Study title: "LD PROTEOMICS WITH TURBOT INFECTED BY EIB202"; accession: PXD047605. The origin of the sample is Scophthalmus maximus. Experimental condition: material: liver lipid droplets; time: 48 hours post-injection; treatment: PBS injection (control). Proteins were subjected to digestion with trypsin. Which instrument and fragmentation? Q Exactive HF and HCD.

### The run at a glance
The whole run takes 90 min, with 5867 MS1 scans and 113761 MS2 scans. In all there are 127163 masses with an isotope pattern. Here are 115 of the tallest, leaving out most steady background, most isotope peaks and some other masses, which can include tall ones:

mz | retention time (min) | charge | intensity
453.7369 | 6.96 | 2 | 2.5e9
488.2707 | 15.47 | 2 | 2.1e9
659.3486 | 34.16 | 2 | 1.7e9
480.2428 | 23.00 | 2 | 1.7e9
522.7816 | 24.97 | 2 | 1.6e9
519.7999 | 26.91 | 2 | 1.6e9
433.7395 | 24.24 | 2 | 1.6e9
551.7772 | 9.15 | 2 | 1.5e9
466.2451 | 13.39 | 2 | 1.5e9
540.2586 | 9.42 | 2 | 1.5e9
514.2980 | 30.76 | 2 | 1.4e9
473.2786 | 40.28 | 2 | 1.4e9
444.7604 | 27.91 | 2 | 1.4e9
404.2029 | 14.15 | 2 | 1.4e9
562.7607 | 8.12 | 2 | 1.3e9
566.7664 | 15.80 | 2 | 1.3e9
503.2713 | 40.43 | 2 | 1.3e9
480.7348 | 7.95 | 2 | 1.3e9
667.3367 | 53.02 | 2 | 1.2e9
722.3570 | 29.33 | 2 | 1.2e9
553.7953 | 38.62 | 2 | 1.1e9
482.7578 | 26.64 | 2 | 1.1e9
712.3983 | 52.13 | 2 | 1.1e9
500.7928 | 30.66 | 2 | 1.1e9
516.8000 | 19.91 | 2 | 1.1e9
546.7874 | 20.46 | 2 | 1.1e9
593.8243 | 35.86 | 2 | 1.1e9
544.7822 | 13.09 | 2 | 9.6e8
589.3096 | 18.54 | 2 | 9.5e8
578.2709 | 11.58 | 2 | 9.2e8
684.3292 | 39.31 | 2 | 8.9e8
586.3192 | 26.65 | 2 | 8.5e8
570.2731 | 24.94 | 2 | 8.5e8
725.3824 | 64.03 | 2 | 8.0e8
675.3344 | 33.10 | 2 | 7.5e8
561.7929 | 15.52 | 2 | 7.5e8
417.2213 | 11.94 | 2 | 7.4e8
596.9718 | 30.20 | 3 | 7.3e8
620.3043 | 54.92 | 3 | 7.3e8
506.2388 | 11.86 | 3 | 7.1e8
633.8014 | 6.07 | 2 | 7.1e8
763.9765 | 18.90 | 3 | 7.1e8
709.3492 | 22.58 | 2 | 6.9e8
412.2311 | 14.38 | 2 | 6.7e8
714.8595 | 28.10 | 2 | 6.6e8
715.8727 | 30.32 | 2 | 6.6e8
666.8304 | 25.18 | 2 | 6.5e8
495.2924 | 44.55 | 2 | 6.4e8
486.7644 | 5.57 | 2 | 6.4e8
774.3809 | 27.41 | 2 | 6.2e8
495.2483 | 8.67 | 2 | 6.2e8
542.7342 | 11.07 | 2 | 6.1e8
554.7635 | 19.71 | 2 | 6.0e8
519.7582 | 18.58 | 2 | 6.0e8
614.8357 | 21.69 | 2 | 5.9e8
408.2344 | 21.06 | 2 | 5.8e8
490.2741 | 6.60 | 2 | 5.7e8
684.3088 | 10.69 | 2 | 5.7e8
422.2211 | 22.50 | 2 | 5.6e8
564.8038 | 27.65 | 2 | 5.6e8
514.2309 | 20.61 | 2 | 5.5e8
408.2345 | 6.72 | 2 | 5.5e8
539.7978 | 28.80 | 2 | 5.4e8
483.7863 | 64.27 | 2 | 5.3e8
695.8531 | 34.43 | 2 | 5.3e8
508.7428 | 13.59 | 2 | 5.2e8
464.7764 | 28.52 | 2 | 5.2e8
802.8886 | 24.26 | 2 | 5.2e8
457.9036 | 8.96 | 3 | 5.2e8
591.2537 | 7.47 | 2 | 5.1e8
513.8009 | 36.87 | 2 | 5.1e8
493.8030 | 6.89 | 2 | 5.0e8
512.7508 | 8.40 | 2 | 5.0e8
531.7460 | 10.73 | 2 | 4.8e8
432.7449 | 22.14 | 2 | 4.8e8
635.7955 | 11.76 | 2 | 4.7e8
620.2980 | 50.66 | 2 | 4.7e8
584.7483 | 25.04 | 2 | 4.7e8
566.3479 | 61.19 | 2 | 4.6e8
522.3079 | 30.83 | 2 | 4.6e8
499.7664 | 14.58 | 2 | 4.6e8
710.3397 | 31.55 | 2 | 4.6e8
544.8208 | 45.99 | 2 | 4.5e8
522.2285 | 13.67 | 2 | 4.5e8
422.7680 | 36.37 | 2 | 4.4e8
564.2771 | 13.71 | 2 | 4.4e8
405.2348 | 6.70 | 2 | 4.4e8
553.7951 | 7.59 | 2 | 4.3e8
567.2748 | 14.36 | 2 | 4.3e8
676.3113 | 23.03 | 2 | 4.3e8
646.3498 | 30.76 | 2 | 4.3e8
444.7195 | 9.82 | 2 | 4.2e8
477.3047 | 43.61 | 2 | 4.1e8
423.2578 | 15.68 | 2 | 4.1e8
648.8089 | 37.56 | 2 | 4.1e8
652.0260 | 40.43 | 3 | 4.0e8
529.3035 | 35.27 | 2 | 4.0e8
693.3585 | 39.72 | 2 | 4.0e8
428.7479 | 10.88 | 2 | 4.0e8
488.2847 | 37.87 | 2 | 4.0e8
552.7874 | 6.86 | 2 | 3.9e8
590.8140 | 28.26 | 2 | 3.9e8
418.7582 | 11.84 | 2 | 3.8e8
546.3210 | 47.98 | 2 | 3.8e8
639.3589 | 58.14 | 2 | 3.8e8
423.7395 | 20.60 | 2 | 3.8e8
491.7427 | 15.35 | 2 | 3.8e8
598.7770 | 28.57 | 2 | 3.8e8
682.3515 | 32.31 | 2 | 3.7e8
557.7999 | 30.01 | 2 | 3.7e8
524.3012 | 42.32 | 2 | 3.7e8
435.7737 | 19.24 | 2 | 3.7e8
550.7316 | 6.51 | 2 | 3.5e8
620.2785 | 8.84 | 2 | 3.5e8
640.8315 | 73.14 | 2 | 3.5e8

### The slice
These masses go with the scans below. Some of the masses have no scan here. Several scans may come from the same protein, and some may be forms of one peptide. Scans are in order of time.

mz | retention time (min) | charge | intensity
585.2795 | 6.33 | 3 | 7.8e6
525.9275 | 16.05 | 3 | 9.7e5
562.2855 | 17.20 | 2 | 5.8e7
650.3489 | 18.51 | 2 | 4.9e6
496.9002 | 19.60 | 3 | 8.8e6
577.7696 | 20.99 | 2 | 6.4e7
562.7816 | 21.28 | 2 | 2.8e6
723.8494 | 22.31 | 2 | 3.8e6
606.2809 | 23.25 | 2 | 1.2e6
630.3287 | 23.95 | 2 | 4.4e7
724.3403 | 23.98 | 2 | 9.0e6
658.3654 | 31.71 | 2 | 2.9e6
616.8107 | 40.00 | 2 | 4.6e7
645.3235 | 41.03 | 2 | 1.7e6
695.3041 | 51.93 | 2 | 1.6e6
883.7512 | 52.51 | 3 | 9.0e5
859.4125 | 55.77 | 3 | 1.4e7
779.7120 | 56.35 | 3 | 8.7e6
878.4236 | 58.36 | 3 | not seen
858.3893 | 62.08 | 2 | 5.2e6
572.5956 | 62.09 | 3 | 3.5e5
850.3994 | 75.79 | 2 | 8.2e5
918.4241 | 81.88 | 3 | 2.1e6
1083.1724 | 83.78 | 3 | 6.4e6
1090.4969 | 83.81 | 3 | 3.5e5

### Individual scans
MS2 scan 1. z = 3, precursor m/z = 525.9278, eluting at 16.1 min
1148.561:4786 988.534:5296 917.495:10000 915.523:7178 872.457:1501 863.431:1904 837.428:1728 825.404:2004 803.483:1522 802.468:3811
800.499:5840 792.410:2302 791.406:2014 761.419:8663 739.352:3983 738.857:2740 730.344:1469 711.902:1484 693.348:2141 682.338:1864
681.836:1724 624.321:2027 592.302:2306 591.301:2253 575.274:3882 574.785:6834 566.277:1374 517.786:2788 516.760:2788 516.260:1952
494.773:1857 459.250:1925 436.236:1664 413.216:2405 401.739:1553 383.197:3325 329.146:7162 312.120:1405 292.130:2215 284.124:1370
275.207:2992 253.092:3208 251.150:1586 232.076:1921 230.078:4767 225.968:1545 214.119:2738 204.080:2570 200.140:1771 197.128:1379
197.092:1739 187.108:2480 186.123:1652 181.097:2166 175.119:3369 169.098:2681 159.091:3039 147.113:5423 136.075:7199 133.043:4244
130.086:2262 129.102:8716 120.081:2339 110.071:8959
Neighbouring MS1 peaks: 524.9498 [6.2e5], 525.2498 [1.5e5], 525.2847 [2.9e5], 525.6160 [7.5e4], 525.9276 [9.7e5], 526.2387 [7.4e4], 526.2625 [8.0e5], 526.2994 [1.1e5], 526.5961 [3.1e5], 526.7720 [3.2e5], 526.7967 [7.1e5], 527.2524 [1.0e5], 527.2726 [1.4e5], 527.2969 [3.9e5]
Identified fragments:
y1-H2O: 129.10
y1-NH3: 130.09
immonium C(cam): 133.04
y1: 147.11
a2: 186.12
b2-NH3: 197.09
b2: 214.12
y2: 275.21
b3-NH3: 312.12
b3: 329.15
y7^2: 401.74
y8^2: 459.25
y9^2: 494.77
y10-NH3^2: 566.28
y10^2: 574.79
y11^2: 624.32
y12^2: 681.84
y12^2 M+1: 682.34
y13-NH3^2: 730.34
y13^2: 738.86
y13^2 M+1: 739.35
y7: 802.47
y8: 917.50
y9: 988.53
y10: 1148.56
Possible sequences: {"VNDVC(+57.02)AN(+0.98)GDELIKK": "secure"}
Protein: Spectrin alpha chain, non-erythrocytic 1 (SPTAN1, A0A8D3ACM0)

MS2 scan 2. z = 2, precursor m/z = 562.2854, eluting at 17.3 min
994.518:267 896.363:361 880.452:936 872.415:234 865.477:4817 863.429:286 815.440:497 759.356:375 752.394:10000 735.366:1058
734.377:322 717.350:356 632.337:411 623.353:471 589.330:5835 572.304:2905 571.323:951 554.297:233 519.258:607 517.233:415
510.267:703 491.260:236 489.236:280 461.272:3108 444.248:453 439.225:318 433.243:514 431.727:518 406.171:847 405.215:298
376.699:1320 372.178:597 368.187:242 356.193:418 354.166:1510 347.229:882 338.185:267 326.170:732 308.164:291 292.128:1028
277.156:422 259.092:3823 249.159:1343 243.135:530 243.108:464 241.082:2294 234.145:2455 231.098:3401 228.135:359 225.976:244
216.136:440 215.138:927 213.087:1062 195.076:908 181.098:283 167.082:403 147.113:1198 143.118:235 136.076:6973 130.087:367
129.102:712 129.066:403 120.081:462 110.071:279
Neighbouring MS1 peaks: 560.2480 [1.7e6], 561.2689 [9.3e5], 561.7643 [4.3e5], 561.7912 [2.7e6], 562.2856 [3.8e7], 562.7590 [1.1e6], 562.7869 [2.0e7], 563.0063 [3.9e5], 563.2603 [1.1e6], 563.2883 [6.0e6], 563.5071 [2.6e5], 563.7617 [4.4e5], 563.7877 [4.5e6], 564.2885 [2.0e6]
Identified fragments:
y1-H2O: 129.10
y1-NH3: 130.09
immonium Y: 136.08
y1: 147.11
internal-EL-CO: 215.14
y2-H2O: 216.14
internal-NL: 228.14
a2: 231.10
y2: 234.15
b2-H2O: 241.08
internal-QN: 243.11
internal-EL: 243.14
internal-LY-CO: 249.16
b2: 259.09
internal-LY: 277.16
internal-YQ: 292.13
y3: 347.23
b3-H2O: 354.17
internal-QNL: 356.19
y6-NH3^2: 368.19
b3: 372.18
y6^2: 376.70
internal-LYQ: 405.22
internal-YQN: 406.17
y7^2: 433.24
y4-NH3: 444.25
y4: 461.27
b4-H2O: 517.23
internal-LYQN: 519.26
y5-H2O: 571.32
y5-NH3: 572.30
y5: 589.33
y6-H2O: 734.38
y6-NH3: 735.37
y6: 752.39
y7: 865.48
b7-H2O: 872.42
y8: 994.52
Possible sequences: {"EELYQNLSK": "secure"}
Protein: Spectrin alpha chain, non-erythrocytic 1 (SPTAN1, A0A8D3ACM0)

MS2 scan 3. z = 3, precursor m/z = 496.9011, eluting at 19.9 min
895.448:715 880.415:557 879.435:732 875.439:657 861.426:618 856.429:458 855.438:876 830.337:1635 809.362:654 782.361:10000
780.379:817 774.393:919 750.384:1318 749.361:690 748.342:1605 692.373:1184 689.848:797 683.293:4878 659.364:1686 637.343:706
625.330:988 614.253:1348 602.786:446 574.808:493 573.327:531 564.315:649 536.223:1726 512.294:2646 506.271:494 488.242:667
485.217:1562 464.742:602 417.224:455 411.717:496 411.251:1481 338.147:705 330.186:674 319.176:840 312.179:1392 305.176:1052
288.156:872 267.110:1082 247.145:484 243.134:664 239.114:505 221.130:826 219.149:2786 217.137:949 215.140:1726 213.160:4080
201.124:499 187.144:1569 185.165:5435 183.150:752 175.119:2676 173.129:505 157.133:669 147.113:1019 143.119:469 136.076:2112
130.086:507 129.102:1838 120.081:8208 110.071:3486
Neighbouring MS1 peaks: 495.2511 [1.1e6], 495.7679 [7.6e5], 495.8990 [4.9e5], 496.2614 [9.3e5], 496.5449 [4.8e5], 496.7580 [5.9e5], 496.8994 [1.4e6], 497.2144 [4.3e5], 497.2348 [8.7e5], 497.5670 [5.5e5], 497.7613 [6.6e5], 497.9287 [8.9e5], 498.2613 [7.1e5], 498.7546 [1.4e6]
Identified fragments:
immonium H: 110.07
immonium F: 120.08
y1: 175.12
a2: 239.11
b2: 267.11
y2: 312.18
y5^2: 330.19
b3: 338.15
y3: 411.25
b4: 485.22
y4: 512.29
y10-H2O^2: 602.79
b5: 614.25
y5: 659.36
y6: 774.39
b7: 830.34
y7: 875.44
Possible sequences: {"HEAFETDFTVHR": "secure"}
Protein: Spectrin alpha chain, non-erythrocytic 1 (SPTAN1, A0A8D3ACM0)
Further peaks fit a co-eluting peptide: VIVFNSC(+57.02)R, charge 2, m/z 497.76; its peaks: b2 213.16, y4 536.22, y5 683.29, y6 782.36, y7 895.45

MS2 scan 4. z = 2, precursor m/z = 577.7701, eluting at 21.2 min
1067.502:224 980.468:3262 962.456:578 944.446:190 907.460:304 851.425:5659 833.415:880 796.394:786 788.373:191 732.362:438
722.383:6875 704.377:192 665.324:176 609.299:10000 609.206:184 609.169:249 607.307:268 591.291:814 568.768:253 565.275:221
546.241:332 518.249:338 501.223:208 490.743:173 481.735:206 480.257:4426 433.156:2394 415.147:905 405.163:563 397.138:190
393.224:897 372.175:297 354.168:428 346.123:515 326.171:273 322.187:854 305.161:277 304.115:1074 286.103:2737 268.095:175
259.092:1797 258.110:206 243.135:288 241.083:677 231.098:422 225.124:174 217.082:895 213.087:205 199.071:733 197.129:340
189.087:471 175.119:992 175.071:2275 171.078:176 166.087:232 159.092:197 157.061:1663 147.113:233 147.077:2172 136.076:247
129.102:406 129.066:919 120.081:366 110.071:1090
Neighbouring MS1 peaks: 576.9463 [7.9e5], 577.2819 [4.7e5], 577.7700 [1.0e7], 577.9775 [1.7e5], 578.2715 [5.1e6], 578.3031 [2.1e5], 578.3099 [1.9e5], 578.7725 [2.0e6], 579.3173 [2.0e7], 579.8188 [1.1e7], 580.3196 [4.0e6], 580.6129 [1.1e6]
Identified fragments:
immonium F: 120.08
a2: 147.08
b2-H2O: 157.06
b2: 175.07
y1: 175.12
internal-SE-CO: 189.09
internal-SE-H2O: 199.07
internal-SE: 217.08
internal-EI-H2O: 225.12
internal-EE-CO: 231.10
internal-EE-H2O: 241.08
internal-EI: 243.14
internal-EE: 259.09
b3-H2O: 286.10
b3: 304.12
y2-NH3: 305.16
y2: 322.19
internal-SEE: 346.12
internal-EEI-H2O: 354.17
internal-EEI: 372.18
y3: 393.22
a4: 405.16
b4-H2O: 415.15
b4: 433.16
y4: 480.26
y8-H2O^2: 481.74
y8^2: 490.74
internal-EEIE: 501.22
a5: 518.25
b5: 546.24
precursor-H2O^2: 568.77
y5-H2O: 591.29
y5: 609.30
y6-H2O: 704.38
y6: 722.38
y7-H2O: 833.42
y7: 851.43
y8-H2O: 962.46
y8: 980.47
y9: 1067.50
Possible sequences: {"SSEEIESAFR": "secure"}
Protein: Spectrin alpha chain, non-erythrocytic 1 (SPTAN1, A0A8D3ACM0)

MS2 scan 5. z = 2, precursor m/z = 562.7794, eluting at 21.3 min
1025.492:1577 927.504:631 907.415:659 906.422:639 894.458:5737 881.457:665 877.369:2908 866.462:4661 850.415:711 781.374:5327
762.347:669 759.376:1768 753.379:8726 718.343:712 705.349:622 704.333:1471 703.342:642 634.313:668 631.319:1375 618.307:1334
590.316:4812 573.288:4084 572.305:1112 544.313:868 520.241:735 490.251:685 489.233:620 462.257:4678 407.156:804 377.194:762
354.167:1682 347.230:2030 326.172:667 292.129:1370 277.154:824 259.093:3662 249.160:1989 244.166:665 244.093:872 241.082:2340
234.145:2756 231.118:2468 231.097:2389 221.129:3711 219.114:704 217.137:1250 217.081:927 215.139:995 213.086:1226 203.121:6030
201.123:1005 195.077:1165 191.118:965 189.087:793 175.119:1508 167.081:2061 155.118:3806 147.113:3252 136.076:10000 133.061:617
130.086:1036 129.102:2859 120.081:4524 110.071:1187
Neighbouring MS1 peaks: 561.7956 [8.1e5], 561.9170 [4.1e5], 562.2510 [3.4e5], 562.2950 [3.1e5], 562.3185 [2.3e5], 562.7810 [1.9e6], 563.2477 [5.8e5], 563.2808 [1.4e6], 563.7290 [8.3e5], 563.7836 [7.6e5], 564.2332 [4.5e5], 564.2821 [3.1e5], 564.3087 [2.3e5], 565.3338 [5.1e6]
Against scan 2, this peptide measures about 0.99 Da heavier. Recurring here: scan 2's b2, y1, y2 and y3. Moved by the same mass, divided by the ion's charge: scan 2's y4 to 462.26, y5 to 590.32, y6 to 753.38, y6^2 to 377.19, y7 to 866.46.
Identified fragments:
y1-H2O: 129.10
y1-NH3: 130.09
immonium Y: 136.08
y1: 147.11
internal-LS: 201.12
a2: 231.10
y2: 234.15
b2-H2O: 241.08
internal-QN(+0.98): 244.09
internal-LY-CO: 249.16
b2: 259.09
internal-LY: 277.15
internal-YQ: 292.13
y3: 347.23
b3-H2O: 354.17
y6^2: 377.19
internal-YQN(+0.98): 407.16
y4: 462.26
internal-LYQN(+0.98): 520.24
y5-H2O: 572.31
y5-NH3: 573.29
y5: 590.32
y6: 753.38
y7: 866.46
Possible sequences: {"EELYQN(+0.98)LSK": "secure"}
Protein: Spectrin alpha chain, non-erythrocytic 1 (SPTAN1, A0A8D3ACM0)

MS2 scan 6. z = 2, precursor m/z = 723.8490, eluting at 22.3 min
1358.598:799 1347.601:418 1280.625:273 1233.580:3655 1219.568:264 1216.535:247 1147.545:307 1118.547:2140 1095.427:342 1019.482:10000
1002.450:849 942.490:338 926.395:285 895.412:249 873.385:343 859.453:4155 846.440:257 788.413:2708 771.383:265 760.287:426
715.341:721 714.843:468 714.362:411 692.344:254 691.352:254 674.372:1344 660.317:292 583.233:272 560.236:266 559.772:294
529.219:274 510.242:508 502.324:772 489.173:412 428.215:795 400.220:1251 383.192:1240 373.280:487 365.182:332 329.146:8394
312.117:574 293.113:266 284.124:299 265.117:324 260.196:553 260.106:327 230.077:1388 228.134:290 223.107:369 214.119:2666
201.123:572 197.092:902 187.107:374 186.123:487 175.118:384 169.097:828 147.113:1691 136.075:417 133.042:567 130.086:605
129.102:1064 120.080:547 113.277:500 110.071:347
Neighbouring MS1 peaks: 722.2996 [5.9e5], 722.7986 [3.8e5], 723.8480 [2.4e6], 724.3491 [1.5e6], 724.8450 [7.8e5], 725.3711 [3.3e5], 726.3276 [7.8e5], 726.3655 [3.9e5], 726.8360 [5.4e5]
Relative to scan 1, this peptide measures about 129.08 Da lighter. The peaks in common include that scan's b2, b3 and y1. Moved by the same mass, divided by the ion's charge: that scan's y8 to 788.41 (y7 here), y9 to 859.45 (y8 here), y10 to 1019.48 (y9 here), y10^2 to 510.24 (y9^2 here), y11^2 to 559.77 (y10^2 here).
Identified fragments:
y1-H2O: 129.10
y1-NH3: 130.09
immonium C(cam): 133.04
y1: 147.11
a2: 186.12
b2-NH3: 197.09
b2: 214.12
internal-ND: 230.08
internal-VC(+57.02): 260.11
y2: 260.20
b3-NH3: 312.12
b3: 329.15
y3: 373.28
a4: 400.22
b4: 428.22
internal-NDVC(+57.02): 489.17
y4: 502.32
y9^2: 510.24
y10^2: 559.77
y6: 674.37
precursor-H2O^2: 714.84
precursor-NH3^2: 715.34
y7-NH3: 771.38
y7: 788.41
y8: 859.45
y9-NH3: 1002.45
y9: 1019.48
y10: 1118.55
y11-NH3: 1216.54
y11: 1233.58
y12: 1347.60
Possible sequences: {"VNDVC(+57.02)ANGDELIK": "secure"}
Protein: Spectrin alpha chain, non-erythrocytic 1 (SPTAN1, A0A8D3ACM0)

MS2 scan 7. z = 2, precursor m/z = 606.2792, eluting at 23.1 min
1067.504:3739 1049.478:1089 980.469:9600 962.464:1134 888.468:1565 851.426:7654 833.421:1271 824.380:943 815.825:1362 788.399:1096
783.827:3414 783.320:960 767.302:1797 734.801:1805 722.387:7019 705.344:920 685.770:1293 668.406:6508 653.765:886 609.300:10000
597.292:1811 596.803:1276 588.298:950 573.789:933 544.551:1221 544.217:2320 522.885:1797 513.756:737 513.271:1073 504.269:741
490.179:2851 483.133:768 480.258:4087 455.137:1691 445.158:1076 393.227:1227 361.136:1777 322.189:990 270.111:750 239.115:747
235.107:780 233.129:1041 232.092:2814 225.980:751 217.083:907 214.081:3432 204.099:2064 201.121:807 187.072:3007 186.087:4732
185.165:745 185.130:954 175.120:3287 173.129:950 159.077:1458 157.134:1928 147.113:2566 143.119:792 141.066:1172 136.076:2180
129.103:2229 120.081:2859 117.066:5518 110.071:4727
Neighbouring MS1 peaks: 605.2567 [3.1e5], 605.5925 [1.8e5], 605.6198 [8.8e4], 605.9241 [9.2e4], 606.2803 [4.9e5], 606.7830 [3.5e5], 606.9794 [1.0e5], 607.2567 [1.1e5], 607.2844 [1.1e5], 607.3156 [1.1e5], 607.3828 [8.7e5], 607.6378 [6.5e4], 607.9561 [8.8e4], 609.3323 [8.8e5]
Relative to scan 4, this peptide measures about 57.02 Da heavier. The peaks in common include that scan's y2, y3, y4, y5, y6, y7, y8 and y9. Shifted by that mass: scan 4's b2 to 232.09, b3 to 361.14, b4 to 490.18.
Identified fragments:
a1: 117.07
immonium F: 120.08
internal-SA-H2O: 141.07
internal-SA: 159.08
y1: 175.12
a2: 204.10
b2-H2O: 214.08
internal-SE: 217.08
b2: 232.09
y2: 322.19
b3: 361.14
y3: 393.23
y4: 480.26
b4: 490.18
y5: 609.30
y6: 722.39
y7-H2O: 833.42
y7: 851.43
y8-H2O: 962.46
y8: 980.47
y9: 1067.50
Possible sequences: {"(+57.02)-SSEEIESAFR": "probable"}
Protein: Spectrin alpha chain, non-erythrocytic 1 (SPTAN1, A0A8D3ACM0)

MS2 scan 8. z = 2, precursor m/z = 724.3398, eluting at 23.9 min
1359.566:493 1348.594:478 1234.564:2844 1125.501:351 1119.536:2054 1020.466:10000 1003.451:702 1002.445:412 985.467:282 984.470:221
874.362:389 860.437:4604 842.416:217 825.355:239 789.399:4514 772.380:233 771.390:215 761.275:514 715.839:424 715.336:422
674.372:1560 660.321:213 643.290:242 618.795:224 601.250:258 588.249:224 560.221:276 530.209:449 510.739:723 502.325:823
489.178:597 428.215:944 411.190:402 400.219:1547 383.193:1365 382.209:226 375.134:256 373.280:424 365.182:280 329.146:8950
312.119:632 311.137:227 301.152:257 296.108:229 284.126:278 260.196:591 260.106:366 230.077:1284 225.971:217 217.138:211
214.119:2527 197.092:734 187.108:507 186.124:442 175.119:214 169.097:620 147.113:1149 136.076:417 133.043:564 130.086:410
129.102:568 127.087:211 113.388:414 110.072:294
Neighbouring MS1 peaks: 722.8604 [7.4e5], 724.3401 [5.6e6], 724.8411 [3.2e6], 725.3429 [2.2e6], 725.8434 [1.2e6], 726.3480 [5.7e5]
Relative to scan 6, the neutral mass is about 0.98 Da heavier. Shared peaks include that scan's b2, b3, b4, y1, y2, y3, y4 and y6. Moved by the same mass, divided by the ion's charge: that scan's y7 to 789.40, y8 to 860.44, y9 to 1020.47, y9^2 to 510.74, y10 to 1119.54.
Identified fragments:
y1-H2O: 129.10
y1-NH3: 130.09
immonium C(cam): 133.04
y1: 147.11
a2: 186.12
b2-NH3: 197.09
b2: 214.12
internal-ND: 230.08
internal-VC(+57.02): 260.11
y2: 260.20
a3: 301.15
b3-H2O: 311.14
b3-NH3: 312.12
b3: 329.15
y3: 373.28
internal-DVC(+57.02): 375.13
a4: 400.22
b4-NH3: 411.19
b4: 428.22
internal-NDVC(+57.02): 489.18
y4: 502.33
y9^2: 510.74
b5: 588.25
y6: 674.37
precursor-H2O^2: 715.34
precursor-H2O^2 M+1: 715.84
y7-H2O: 771.39
y7-NH3: 772.38
y7: 789.40
y8: 860.44
y9: 1020.47
y10: 1119.54
y11: 1234.56
y12: 1348.59
Possible sequences: {"VNDVC(+57.02)AN(+0.98)GDELIK": "secure"}
Protein: Spectrin alpha chain, non-erythrocytic 1 (SPTAN1, A0A8D3ACM0)

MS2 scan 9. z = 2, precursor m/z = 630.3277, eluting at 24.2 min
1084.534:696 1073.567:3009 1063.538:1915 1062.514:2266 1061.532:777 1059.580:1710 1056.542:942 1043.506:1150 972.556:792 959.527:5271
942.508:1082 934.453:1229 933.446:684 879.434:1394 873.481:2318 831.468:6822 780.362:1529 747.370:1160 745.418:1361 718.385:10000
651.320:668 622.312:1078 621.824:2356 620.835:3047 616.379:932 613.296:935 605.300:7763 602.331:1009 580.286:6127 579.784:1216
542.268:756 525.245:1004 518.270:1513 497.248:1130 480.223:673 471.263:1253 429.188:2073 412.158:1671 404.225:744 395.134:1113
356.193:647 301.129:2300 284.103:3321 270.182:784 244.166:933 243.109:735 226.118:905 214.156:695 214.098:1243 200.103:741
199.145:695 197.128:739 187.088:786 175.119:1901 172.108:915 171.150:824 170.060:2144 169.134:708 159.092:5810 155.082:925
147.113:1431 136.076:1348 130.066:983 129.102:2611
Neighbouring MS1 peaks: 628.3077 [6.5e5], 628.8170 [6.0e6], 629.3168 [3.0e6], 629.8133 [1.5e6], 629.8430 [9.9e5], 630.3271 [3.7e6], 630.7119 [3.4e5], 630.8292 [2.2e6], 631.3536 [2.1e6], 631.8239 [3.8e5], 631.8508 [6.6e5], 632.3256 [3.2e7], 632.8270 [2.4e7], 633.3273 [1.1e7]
Identified fragments:
immonium W: 159.09
y1: 175.12
internal-NQ: 243.11
b2-NH3: 284.10
b2: 301.13
internal-NQL: 356.19
y4: 404.23
b3-NH3: 412.16
b3: 429.19
y9-H2O^2: 471.26
y5: 518.27
b4-NH3: 525.25
b4: 542.27
y6: 605.30
y7: 718.39
y8: 831.47
y9-NH3: 942.51
y9: 959.53
y10-NH3: 1056.54
y10: 1073.57
Possible sequences: {"WNQLLSNSAAR": "secure"}
Protein: Spectrin alpha chain, non-erythrocytic 1 (SPTAN1, A0A8D3ACM0)

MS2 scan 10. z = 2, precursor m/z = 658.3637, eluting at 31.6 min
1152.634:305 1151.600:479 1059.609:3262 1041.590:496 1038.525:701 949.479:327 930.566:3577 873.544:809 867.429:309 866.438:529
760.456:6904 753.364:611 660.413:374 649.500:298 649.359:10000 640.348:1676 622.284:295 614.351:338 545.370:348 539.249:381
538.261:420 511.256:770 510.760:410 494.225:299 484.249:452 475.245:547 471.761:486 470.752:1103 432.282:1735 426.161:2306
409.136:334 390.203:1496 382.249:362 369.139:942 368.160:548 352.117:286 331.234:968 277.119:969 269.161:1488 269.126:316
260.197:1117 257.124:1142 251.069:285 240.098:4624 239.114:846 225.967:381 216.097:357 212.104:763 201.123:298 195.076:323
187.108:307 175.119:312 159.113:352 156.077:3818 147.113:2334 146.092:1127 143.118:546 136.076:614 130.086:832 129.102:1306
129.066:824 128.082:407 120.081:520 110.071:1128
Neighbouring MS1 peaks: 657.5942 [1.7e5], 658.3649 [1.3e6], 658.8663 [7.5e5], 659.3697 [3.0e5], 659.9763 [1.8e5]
Identified fragments:
y1-H2O: 129.10
y1-NH3: 130.09
y1: 147.11
internal-TN: 216.10
b2-H2O: 239.11
b2-NH3: 240.10
b2: 257.12
y2: 260.20
y3: 331.23
b3-H2O: 368.16
b3-NH3: 369.14
b4-NH3: 426.16
y4: 432.28
b5-H2O: 538.26
b5-NH3: 539.25
y5: 545.37
precursor-H2O^2: 649.36
y7: 760.46
b8-H2O: 866.44
b8-NH3: 867.43
y8: 873.54
y9: 930.57
b10-H2O: 1038.53
y10-H2O: 1041.59
y10: 1059.61
b11-H2O: 1151.60
Possible sequences: {"QQEGITNITALK": "secure"}
Protein: Spectrin alpha chain, non-erythrocytic 1 (SPTAN1, A0A8D3ACM0)

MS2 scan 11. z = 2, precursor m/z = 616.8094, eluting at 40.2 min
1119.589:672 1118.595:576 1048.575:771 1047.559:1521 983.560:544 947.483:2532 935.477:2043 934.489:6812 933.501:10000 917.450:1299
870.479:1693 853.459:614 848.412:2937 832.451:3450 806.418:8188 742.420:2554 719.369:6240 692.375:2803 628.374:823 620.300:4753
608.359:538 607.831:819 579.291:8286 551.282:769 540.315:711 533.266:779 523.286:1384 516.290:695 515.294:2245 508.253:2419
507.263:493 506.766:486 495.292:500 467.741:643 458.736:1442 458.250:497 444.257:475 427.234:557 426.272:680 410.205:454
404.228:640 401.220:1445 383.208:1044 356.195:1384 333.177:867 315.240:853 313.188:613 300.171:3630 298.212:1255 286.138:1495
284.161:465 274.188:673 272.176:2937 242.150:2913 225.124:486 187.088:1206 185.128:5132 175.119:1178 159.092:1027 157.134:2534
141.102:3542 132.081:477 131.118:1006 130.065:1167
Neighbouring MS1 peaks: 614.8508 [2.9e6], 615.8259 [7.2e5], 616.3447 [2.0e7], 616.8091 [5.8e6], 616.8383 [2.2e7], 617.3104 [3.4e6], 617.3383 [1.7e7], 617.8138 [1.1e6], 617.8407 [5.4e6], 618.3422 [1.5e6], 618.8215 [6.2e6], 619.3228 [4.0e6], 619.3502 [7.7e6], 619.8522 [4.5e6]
Identified fragments:
immonium W: 159.09
b3: 286.14
y3: 333.18
y6: 719.37
y7: 848.41
y8: 947.48
Possible sequences: {"ADVVESWIGEK": "probable"}
Protein: Spectrin alpha chain, non-erythrocytic 1 (SPTAN1, A0A8D3ACM0)
Further peaks fit a co-eluting peptide: LWTLVSEQTR, charge 2, m/z 616.84; its peaks: y1 175.12, b2 300.17, b3 401.22, y4 533.27, y5 620.30, y7 832.45, y8 933.50

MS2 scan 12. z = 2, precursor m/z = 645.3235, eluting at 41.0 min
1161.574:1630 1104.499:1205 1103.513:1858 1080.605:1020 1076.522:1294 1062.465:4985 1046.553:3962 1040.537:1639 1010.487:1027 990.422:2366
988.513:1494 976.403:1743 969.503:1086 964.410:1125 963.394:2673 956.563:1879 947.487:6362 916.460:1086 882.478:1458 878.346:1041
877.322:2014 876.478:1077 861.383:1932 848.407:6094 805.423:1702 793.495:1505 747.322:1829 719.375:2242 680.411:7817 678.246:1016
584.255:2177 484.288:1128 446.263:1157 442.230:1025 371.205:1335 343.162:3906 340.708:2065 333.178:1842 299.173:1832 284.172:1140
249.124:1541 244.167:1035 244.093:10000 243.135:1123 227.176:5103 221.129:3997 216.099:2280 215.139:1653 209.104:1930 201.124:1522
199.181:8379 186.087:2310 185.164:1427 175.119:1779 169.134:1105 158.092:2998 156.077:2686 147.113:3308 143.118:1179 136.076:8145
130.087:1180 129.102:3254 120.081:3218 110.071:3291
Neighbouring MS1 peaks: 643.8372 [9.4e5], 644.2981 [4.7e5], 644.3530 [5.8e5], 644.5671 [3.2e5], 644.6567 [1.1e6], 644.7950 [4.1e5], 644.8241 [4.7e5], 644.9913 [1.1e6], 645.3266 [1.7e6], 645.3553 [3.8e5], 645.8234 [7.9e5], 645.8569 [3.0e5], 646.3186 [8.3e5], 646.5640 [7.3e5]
Compared with scan 11, the neutral mass is about 57.03 Da heavier. Shared peaks include that scan's y3, y6, y7 and y8. Shifted by that mass: scan 11's b3 to 343.16.
Identified fragments:
y1-H2O: 129.10
y1-NH3: 130.09
y1: 147.11
a2: 216.10
b2: 244.09
y3: 333.18
b3: 343.16
b4: 442.23
y4: 446.26
y6: 719.38
y7: 848.41
y8: 947.49
y9: 1046.55
y10: 1161.57
Possible sequences: {"(+57.02)-ADVVESWIGEK": "probable"}
Protein: Spectrin alpha chain, non-erythrocytic 1 (SPTAN1, A0A8D3ACM0)

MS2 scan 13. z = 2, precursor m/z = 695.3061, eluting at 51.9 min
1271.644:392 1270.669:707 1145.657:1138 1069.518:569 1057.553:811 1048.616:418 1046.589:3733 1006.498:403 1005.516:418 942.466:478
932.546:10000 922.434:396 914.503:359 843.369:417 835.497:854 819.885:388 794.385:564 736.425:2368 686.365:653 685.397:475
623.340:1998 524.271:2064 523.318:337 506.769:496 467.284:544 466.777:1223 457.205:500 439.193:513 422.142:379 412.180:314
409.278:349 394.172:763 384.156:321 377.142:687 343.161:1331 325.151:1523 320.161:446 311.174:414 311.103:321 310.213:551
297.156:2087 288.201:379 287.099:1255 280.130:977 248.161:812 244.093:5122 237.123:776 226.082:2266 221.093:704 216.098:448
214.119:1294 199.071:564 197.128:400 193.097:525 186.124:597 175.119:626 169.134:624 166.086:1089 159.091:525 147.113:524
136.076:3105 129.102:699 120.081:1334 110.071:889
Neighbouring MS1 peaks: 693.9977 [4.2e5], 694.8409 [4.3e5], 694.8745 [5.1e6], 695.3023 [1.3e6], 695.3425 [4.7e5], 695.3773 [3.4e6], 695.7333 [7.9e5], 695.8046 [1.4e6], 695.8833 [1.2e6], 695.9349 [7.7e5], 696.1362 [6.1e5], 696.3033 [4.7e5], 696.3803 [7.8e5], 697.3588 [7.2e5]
Identified fragments:
immonium F: 120.08
immonium Y: 136.08
y1: 166.09
y2: 237.12
b3: 287.10
y3-CH4SO: 320.16
y3: 384.16
Possible sequences: {"DGNVSLQEYM(+15.99)AF": "uncertain"}
Protein: Spectrin alpha chain, non-erythrocytic 1 (SPTAN1, A0A8D3ACM0), if the peptide is right

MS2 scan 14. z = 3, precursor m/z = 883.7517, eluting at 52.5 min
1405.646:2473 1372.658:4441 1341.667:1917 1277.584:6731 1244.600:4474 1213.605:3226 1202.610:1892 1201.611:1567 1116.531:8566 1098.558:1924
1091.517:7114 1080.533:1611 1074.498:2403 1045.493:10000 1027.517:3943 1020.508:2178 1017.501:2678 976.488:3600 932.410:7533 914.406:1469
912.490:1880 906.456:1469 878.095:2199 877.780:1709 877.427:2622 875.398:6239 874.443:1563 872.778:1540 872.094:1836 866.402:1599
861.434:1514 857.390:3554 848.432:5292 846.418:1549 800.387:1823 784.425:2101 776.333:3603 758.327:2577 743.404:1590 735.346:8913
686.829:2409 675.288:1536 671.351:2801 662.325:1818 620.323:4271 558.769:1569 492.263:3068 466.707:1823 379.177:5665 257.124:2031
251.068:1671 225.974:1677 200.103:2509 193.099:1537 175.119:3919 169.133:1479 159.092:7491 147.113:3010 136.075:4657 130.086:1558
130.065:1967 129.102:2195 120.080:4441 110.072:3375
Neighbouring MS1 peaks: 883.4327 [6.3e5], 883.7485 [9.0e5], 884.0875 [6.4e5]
Identified fragments:
immonium H: 110.07
immonium Y: 136.08
immonium W: 159.09
y1: 175.12
a1: 193.10
internal-AQ: 200.10
internal-QQ: 257.12
y3: 379.18
b8^2: 466.71
y4: 492.26
b10^2: 558.77
y5: 620.32
y6-CH4SO: 671.35
b12^2: 686.83
y6: 735.35
b6: 776.33
y7: 848.43
b7-H2O: 857.39
b7: 875.40
y8-CH4SO: 912.49
b8-H2O: 914.41
b8: 932.41
y8: 976.49
a9: 1017.50
y9-CH4SO: 1027.52
b9: 1045.49
y9-NH3: 1074.50
y9: 1091.52
b10: 1116.53
y10-CH4SO: 1213.61
b11: 1244.60
y10: 1277.58
b12: 1372.66
y11: 1405.65
Possible sequences: {"(+57.02)-YTEHSTVGLAQQWDQLDQLGM(+15.99)R": "outside chance", "YTEH(+57.02)STVGLAQQWDQLDQLGM(+15.99)R": "outside chance"}
The doubt is over which residue is modified.
Protein: Spectrin alpha chain, non-erythrocytic 1 (SPTAN1, A0A8D3ACM0), if the peptide is right

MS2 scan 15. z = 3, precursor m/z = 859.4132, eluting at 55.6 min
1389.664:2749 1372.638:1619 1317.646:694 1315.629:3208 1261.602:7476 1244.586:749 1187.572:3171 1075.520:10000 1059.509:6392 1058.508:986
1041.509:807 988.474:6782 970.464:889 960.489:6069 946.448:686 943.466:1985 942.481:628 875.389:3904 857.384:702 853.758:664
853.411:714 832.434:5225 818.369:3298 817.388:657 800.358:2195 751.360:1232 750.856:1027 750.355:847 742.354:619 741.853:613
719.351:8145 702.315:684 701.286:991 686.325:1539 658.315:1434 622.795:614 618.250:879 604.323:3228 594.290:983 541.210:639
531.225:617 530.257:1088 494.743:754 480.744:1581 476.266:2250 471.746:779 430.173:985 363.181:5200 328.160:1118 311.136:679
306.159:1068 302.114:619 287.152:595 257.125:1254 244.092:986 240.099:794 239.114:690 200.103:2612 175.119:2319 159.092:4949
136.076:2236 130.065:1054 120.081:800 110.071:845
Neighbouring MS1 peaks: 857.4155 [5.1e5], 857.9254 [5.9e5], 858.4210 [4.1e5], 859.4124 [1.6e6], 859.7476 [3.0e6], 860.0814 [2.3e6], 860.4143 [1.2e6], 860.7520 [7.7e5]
Identified fragments:
immonium H: 110.07
immonium Y: 136.08
immonium W: 159.09
y1: 175.12
internal-AQ: 200.10
internal-DQ: 244.09
internal-QQ: 257.13
internal-WD: 302.11
y2: 306.16
internal-AQQ: 328.16
y3: 363.18
internal-QWD: 430.17
y8-H2O^2: 471.75
y4: 476.27
b9^2: 494.74
b10^2: 530.26
b4: 531.23
b11^2: 594.29
y5: 604.32
b5: 618.25
y10-NH3^2: 622.80
b12^2: 658.32
y11-H2O^2: 686.33
b6-H2O: 701.29
y6: 719.35
b13-H2O^2: 742.35
y12-H2O^2: 750.36
y12-NH3^2: 750.86
b13^2: 751.36
b7-H2O: 800.36
b7: 818.37
y7: 832.43
precursor-H2O^3: 853.41
b8-H2O: 857.38
b8: 875.39
y8-H2O: 942.48
y8-NH3: 943.47
y8: 960.49
b9-H2O: 970.46
b9: 988.47
b10-H2O: 1041.51
b10: 1059.51
y9: 1075.52
b11: 1187.57
y10-NH3: 1244.59
y10: 1261.60
b12: 1315.63
y11-NH3: 1372.64
y11: 1389.66
Possible sequences: {"YTEHSTVGLAQQWDQLDQLGMR": "secure"}
Protein: Spectrin alpha chain, non-erythrocytic 1 (SPTAN1, A0A8D3ACM0)

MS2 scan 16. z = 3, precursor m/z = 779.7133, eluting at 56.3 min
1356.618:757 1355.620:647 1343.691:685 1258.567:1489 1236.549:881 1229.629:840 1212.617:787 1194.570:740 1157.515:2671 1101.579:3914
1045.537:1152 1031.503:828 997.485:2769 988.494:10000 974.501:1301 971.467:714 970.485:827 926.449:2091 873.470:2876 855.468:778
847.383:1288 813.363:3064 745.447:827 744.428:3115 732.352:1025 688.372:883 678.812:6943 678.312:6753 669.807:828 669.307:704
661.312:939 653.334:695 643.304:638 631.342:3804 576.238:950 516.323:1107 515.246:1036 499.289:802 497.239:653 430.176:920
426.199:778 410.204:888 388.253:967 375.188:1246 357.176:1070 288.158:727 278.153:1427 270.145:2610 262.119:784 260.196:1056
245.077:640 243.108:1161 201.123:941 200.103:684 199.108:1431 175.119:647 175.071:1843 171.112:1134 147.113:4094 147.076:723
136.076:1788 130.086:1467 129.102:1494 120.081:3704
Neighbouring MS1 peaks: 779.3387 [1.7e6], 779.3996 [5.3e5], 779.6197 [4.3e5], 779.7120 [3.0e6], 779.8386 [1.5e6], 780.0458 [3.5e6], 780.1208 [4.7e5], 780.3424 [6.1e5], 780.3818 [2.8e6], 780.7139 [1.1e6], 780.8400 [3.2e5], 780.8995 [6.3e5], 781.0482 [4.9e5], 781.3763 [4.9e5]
Identified fragments:
immonium F: 120.08
y1-H2O: 129.10
y1-NH3: 130.09
a2: 147.08
y1: 147.11
b2: 175.07
internal-AQ: 200.10
internal-SL: 201.12
internal-NQ: 243.11
internal-DE: 245.08
y2: 260.20
internal-FN: 262.12
b3-H2O: 270.15
b3: 288.16
b4-H2O: 357.18
b4: 375.19
y3: 388.25
y4-NH3: 499.29
b6-H2O: 515.25
y4: 516.32
y5: 631.34
b7-H2O: 643.30
b7: 661.31
b8: 732.35
y6: 744.43
b9: 847.38
y7-H2O: 855.47
y7: 873.47
y8-H2O: 970.49
y8-NH3: 971.47
y8: 988.49
y9: 1101.58
y10-NH3: 1212.62
y10: 1229.63
b12: 1236.55
y11: 1343.69
Possible sequences: {"SSLSSAQADFNQLDELDQQIK": "secure"}
Protein: Spectrin alpha chain, non-erythrocytic 1 (SPTAN1, A0A8D3ACM0)
Further peaks fit a co-eluting peptide: DSPTC(+57.02)AIC(+57.02)EFVMK, charge 2, m/z 779.34; its peaks: y2 278.15, y5 653.33, y6 813.36, y7 926.45, y8 997.49, y9 1157.52, y10 1258.57, y11 1355.62

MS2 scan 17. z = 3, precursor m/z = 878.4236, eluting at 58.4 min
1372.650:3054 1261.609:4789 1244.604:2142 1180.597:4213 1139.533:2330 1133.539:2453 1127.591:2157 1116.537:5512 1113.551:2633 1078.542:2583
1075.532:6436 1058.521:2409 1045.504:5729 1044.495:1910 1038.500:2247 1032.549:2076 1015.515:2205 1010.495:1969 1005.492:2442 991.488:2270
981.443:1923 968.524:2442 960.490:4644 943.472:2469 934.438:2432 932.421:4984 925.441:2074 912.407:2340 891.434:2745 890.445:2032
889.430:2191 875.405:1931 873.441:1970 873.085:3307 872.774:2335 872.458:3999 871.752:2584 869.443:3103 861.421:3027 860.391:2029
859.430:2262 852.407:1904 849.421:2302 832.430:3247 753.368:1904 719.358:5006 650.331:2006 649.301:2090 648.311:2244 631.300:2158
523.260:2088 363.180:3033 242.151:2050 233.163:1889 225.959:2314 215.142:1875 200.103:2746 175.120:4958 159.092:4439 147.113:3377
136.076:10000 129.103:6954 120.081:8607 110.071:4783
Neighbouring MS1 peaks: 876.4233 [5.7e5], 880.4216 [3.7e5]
Identified fragments:
immonium H: 110.07
immonium Y: 136.08
immonium W: 159.09
y1: 175.12
internal-AQ: 200.10
internal-QL: 242.15
y3: 363.18
b9^2: 523.26
y10^2: 631.30
y6: 719.36
y7: 832.43
b7: 875.41
b8: 932.42
y8-NH3: 943.47
y8: 960.49
b9: 1045.50
y9-NH3: 1058.52
y9: 1075.53
b10: 1116.54
b11: 1244.60
y10: 1261.61
b12: 1372.65
Possible sequences: {"YTEH(+57.02)STVGLAQQWDQLDQLGMR": "uncertain", "YTE(+57.02)HSTVGLAQQWDQLDQLGMR": "outside chance", "(+57.02)-YTEHSTVGLAQQWDQLDQLGMR": "outside chance"}
The doubt is over which residue is modified.
Protein: Spectrin alpha chain, non-erythrocytic 1 (SPTAN1, A0A8D3ACM0), if the peptide is right

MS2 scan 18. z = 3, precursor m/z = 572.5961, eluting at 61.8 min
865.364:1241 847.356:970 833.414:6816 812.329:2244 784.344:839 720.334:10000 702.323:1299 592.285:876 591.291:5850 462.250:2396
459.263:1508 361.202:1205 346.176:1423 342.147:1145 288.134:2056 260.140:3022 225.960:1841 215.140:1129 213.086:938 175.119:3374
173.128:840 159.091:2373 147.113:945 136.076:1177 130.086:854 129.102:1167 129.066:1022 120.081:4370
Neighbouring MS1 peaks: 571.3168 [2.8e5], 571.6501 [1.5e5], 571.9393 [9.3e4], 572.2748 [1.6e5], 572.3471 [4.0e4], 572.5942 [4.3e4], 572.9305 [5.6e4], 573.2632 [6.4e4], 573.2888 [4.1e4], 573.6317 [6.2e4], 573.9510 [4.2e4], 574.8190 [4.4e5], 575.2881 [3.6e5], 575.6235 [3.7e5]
Identified fragments:
immonium F: 120.08
immonium W: 159.09
y1: 175.12
a2: 260.14
b2: 288.13
y2: 361.20
y3: 462.25
y4: 591.29
y5-H2O: 702.32
y5: 720.33
b6: 812.33
y6: 833.41
b7-H2O: 865.36
Possible sequences: {"TWFTM(+15.99)EALEETWR": "secure"}
Protein: Spectrin alpha chain, non-erythrocytic 1 (SPTAN1, A0A8D3ACM0)

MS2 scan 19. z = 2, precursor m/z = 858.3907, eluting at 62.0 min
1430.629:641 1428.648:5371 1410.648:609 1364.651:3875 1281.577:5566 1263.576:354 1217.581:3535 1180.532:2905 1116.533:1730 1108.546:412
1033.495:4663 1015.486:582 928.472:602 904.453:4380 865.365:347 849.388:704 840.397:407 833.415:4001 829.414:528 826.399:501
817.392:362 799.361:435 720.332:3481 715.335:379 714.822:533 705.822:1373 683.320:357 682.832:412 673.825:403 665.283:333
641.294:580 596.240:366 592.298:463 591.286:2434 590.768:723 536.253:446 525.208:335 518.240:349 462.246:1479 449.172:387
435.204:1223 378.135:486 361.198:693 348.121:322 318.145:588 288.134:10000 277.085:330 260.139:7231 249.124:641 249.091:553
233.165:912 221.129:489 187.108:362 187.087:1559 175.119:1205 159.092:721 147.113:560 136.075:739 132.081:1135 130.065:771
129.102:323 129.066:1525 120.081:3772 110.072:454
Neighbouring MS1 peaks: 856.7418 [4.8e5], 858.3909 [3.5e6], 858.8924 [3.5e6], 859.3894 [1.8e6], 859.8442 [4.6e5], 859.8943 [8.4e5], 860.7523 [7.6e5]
Same neutral mass as scan 18, at another charge and at about the same time. The peaks in common include that scan's b2, y1, y2, y3, y4, y5 and y6.
Identified fragments:
immonium F: 120.08
immonium W: 159.09
y1: 175.12
internal-FT-CO: 221.13
internal-TM(+15.99): 249.09
internal-FT: 249.12
a2: 260.14
internal-M(+15.99)E: 277.09
b2: 288.13
internal-M(+15.99)EA: 348.12
y2: 361.20
internal-TM(+15.99)E: 378.14
b3: 435.20
internal-TM(+15.99)EA: 449.17
y3: 462.25
b4-H2O: 518.24
b4: 536.25
y9^2: 590.77
y4: 591.29
y10^2: 641.29
y11-CH4SO^2: 682.83
y11-H2O^2: 705.82
y11^2: 714.82
y5: 720.33
y12-NH3^2: 799.36
y6: 833.42
precursor-H2O^2: 849.39
y7: 904.45
y8-H2O: 1015.49
y8: 1033.50
y9-CH4SO: 1116.53
y9: 1180.53
y10-CH4SO: 1217.58
y10-H2O: 1263.58
y10: 1281.58
y11-CH4SO: 1364.65
y11-H2O: 1410.65
y11: 1428.65
Possible sequences: {"TWFTM(+15.99)EALEETWR": "secure"}
Protein: Spectrin alpha chain, non-erythrocytic 1 (SPTAN1, A0A8D3ACM0)

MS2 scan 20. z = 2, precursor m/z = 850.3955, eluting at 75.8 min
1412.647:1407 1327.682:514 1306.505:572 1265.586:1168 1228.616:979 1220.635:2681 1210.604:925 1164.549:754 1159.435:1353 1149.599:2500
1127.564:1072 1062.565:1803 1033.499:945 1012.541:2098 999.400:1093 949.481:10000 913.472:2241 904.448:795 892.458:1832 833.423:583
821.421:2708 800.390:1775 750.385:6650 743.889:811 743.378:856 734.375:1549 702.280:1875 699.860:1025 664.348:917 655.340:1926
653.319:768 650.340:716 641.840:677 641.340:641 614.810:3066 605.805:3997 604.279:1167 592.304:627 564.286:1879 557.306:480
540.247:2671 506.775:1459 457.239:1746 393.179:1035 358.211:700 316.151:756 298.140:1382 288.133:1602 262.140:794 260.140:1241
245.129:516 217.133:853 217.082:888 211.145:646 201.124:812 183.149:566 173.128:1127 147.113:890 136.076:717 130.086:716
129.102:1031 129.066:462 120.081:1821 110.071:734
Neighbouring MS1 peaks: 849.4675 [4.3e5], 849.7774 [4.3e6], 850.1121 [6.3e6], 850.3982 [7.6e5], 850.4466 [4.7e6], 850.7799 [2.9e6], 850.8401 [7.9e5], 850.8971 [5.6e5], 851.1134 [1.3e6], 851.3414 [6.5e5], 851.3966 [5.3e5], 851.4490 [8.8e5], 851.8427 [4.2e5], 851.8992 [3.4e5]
Compared with scan 19, this peptide measures about 15.99 Da lighter. The peaks in common include that scan's b2, y6, y7 and y8. Shifted by that mass: that scan's y9 to 1164.55, y10 to 1265.59, y11 to 1412.65.
Identified fragments:
immonium F: 120.08
a2: 260.14
b2: 288.13
y6: 833.42
y7: 904.45
y8: 1033.50
y9: 1164.55
y10: 1265.59
y11: 1412.65
Possible sequences: {"TWFTMEALEETWR": "probable"}
Protein: Spectrin alpha chain, non-erythrocytic 1 (SPTAN1, A0A8D3ACM0)

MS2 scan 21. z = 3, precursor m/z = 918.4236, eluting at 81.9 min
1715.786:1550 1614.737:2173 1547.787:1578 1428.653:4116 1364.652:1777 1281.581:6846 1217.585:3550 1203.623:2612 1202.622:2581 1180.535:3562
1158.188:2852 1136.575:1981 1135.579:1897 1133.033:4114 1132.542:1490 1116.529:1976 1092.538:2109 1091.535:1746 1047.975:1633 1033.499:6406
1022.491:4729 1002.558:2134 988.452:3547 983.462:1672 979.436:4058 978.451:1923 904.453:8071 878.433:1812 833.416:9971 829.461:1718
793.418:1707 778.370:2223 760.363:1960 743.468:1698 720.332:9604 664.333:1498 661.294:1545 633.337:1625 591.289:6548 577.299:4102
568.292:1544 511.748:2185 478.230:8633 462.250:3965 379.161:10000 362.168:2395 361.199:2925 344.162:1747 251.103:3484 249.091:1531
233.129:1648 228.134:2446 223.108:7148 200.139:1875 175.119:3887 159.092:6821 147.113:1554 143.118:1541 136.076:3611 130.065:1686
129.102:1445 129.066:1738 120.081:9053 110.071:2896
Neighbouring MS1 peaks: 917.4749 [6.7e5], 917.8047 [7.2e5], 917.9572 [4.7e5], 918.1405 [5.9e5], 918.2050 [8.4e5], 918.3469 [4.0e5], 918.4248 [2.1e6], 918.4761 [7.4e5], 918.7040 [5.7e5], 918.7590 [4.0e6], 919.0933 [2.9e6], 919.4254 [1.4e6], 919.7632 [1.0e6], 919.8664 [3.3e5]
Against scan 19, the neutral mass is about 1037.48 Da heavier. Recurring here: that scan's y4, y5, y6, y7, y8, y9, y10 and y11.
Identified fragments:
immonium F: 120.08
immonium Y: 136.08
immonium W: 159.09
y1: 175.12
internal-QV-CO: 200.14
a2: 223.11
internal-QV: 228.13
internal-TM(+15.99): 249.09
b2: 251.10
y2: 361.20
b3: 379.16
y3: 462.25
b4: 478.23
b5: 577.30
y4: 591.29
b6: 664.33
y5: 720.33
b7-H2O: 760.36
b7: 778.37
y6: 833.42
y7: 904.45
y15-H2O^2: 979.44
y15^2: 988.45
y8: 1033.50
y9-CH4SO: 1116.53
y9: 1180.54
y10-CH4SO: 1217.59
y10: 1281.58
y11-CH4SO: 1364.65
y11: 1428.65
y12: 1614.74
y13: 1715.79
Possible sequences: {"SYQVVSNPYTWFTM(+15.99)EALEETWR": "secure"}
Protein: Spectrin alpha chain, non-erythrocytic 1 (SPTAN1, A0A8D3ACM0)

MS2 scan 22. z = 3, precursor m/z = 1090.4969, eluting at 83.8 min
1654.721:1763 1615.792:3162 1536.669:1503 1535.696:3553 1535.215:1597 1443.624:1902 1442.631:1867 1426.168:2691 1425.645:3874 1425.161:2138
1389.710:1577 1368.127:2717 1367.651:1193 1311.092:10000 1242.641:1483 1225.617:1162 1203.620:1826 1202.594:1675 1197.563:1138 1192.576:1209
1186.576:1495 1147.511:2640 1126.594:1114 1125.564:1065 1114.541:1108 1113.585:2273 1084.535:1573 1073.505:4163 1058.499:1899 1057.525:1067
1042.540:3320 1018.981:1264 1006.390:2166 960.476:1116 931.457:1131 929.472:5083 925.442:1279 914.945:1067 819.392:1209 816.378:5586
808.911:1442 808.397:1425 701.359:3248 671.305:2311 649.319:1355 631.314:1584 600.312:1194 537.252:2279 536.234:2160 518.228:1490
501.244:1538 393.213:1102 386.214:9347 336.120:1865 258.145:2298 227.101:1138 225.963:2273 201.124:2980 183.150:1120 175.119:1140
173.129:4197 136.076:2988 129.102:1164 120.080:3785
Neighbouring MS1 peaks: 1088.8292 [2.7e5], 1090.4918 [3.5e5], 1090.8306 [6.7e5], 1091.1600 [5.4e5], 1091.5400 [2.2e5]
Identified fragments:
immonium F: 120.08
immonium Y: 136.08
a2: 173.13
y1: 175.12
b2: 201.12
b3: 258.15
internal-GYD: 336.12
y3: 386.21
y4: 501.24
b5-H2O: 518.23
b5: 536.23
y5: 600.31
b6-H2O: 631.31
b6: 649.32
y6: 701.36
y14^2: 808.40
y7: 816.38
y16^2: 925.44
y8: 929.47
y9: 1042.54
y10: 1113.59
y20^2: 1147.51
y11-NH3: 1225.62
y11: 1242.64
y23^2: 1311.09
y24^2: 1367.65
y12: 1389.71
y25^2: 1425.16
y27^2: 1535.22
y14: 1615.79
b15: 1654.72
Possible sequences: {"SLGYDLPMVEEGEPDPEFEAILDTVDPNR and a sodium ion in place of a proton (+21.982 Da), position not fixed by the fragments": "probable"}
Protein: Spectrin alpha chain, non-erythrocytic 1 (SPTAN1, A0A8D3ACM0)

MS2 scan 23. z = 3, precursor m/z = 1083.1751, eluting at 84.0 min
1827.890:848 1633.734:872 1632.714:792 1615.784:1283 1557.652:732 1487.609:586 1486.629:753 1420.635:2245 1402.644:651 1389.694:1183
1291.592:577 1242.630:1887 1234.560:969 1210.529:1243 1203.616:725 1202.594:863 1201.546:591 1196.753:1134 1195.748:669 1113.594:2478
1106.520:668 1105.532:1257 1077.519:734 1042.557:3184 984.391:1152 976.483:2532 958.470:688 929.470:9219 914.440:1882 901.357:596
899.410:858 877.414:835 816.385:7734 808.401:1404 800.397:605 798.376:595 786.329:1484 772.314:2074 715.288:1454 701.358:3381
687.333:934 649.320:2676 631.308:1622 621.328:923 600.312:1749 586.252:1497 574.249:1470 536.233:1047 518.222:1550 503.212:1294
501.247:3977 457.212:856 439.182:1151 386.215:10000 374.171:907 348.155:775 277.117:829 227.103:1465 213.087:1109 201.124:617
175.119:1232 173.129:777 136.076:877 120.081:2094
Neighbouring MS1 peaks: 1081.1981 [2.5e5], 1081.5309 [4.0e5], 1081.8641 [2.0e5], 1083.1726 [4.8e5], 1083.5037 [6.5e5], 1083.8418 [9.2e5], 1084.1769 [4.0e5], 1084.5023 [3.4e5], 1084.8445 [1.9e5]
Relative to scan 22, the neutral mass is about 21.97 Da lighter. Shared peaks include scan 22's y7, y8, y9, y10, y11, y12, y14 and y14^2. Moved by the same mass, divided by the ion's charge: scan 22's y16^2 to 914.44.
Identified fragments:
immonium F: 120.08
immonium Y: 136.08
a2: 173.13
y1: 175.12
b2: 201.12
internal-PD: 213.09
internal-EP: 227.10
internal-EF: 277.12
internal-FEA: 348.16
internal-PEF: 374.17
y3: 386.22
internal-EPDP: 439.18
internal-DLPM: 457.21
y4: 501.25
internal-PEFE: 503.21
b5-H2O: 518.22
b5: 536.23
internal-PEFEA: 574.25
internal-PMVEE: 586.25
y5: 600.31
a6: 621.33
b6-H2O: 631.31
b6: 649.32
internal-PEFEAI: 687.33
y6: 701.36
y7-H2O: 798.38
y14^2: 808.40
y7: 816.39
b8: 877.41
y16^2: 914.44
y8: 929.47
b9-H2O: 958.47
b9: 976.48
y9: 1042.56
b10: 1105.53
y10: 1113.59
b11: 1234.56
y11: 1242.63
b12: 1291.59
y12: 1389.69
b13: 1420.64
y14: 1615.78
b15: 1632.71
y16: 1827.89
Possible sequences: {"SLGYDLPMVEEGEPDPEFEAILDTVDPNR": "secure"}
Protein: Spectrin alpha chain, non-erythrocytic 1 (SPTAN1, A0A8D3ACM0)

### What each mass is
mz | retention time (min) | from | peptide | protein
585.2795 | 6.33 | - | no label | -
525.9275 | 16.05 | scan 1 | VNDVC(+57.02)AN(+0.98)GDELIKK | SPTAN1
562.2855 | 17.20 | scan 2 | EELYQNLSK | SPTAN1
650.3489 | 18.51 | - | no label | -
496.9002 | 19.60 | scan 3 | HEAFETDFTVHR | SPTAN1
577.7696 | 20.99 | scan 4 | SSEEIESAFR | SPTAN1
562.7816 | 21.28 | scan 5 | EELYQN(+0.98)LSK | SPTAN1
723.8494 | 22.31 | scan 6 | VNDVC(+57.02)ANGDELIK | SPTAN1
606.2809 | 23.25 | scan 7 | (+57.02)-SSEEIESAFR | SPTAN1
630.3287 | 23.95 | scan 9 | WNQLLSNSAAR | SPTAN1
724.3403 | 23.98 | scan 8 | VNDVC(+57.02)AN(+0.98)GDELIK | SPTAN1
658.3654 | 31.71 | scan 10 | QQEGITNITALK | SPTAN1
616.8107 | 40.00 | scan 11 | ADVVESWIGEK | SPTAN1
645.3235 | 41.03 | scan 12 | (+57.02)-ADVVESWIGEK | SPTAN1
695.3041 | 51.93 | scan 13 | DGNVSLQEYM(+15.99)AF (only a guess) | SPTAN1, if the peptide is right
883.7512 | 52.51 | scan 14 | (+57.02)-YTEHSTVGLAQQWDQLDQLGM(+15.99)R (only a guess) | SPTAN1, if the peptide is right
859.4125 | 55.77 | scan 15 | YTEHSTVGLAQQWDQLDQLGMR | SPTAN1
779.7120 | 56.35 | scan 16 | SSLSSAQADFNQLDELDQQIK | SPTAN1
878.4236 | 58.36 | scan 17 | YTEH(+57.02)STVGLAQQWDQLDQLGMR (only a guess) | SPTAN1, if the peptide is right
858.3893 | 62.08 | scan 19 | TWFTM(+15.99)EALEETWR | SPTAN1
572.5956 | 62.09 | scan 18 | TWFTM(+15.99)EALEETWR | SPTAN1
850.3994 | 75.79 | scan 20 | TWFTMEALEETWR | SPTAN1
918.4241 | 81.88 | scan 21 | SYQVVSNPYTWFTM(+15.99)EALEETWR | SPTAN1
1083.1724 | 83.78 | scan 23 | SLGYDLPMVEEGEPDPEFEAILDTVDPNR | SPTAN1
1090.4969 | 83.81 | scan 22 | SLGYDLPMVEEGEPDPEFEAILDTVDPNR and a sodium ion in place of a proton (+21.982 Da), position not fixed by the fragments | SPTAN1

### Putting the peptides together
- Scans 1, 2, 3, 4, 5, 6, 7, 8, 9, 10, 11, 12, 15, 16, 18, 19, 20, 21, 22 and 23: 13 peptides of Spectrin alpha chain, non-erythrocytic 1 (SPTAN1, A0A8D3ACM0). These scans cover residues 1942-1953, 1956-1969, 2015-2025, 2059-2070, 2095-2105, 2168-2210, 2312-2333, 2384-2412, 2435-2444 and 2457-2465 of its 2502 residues. Scans 13, 14 and 17 may belong here too.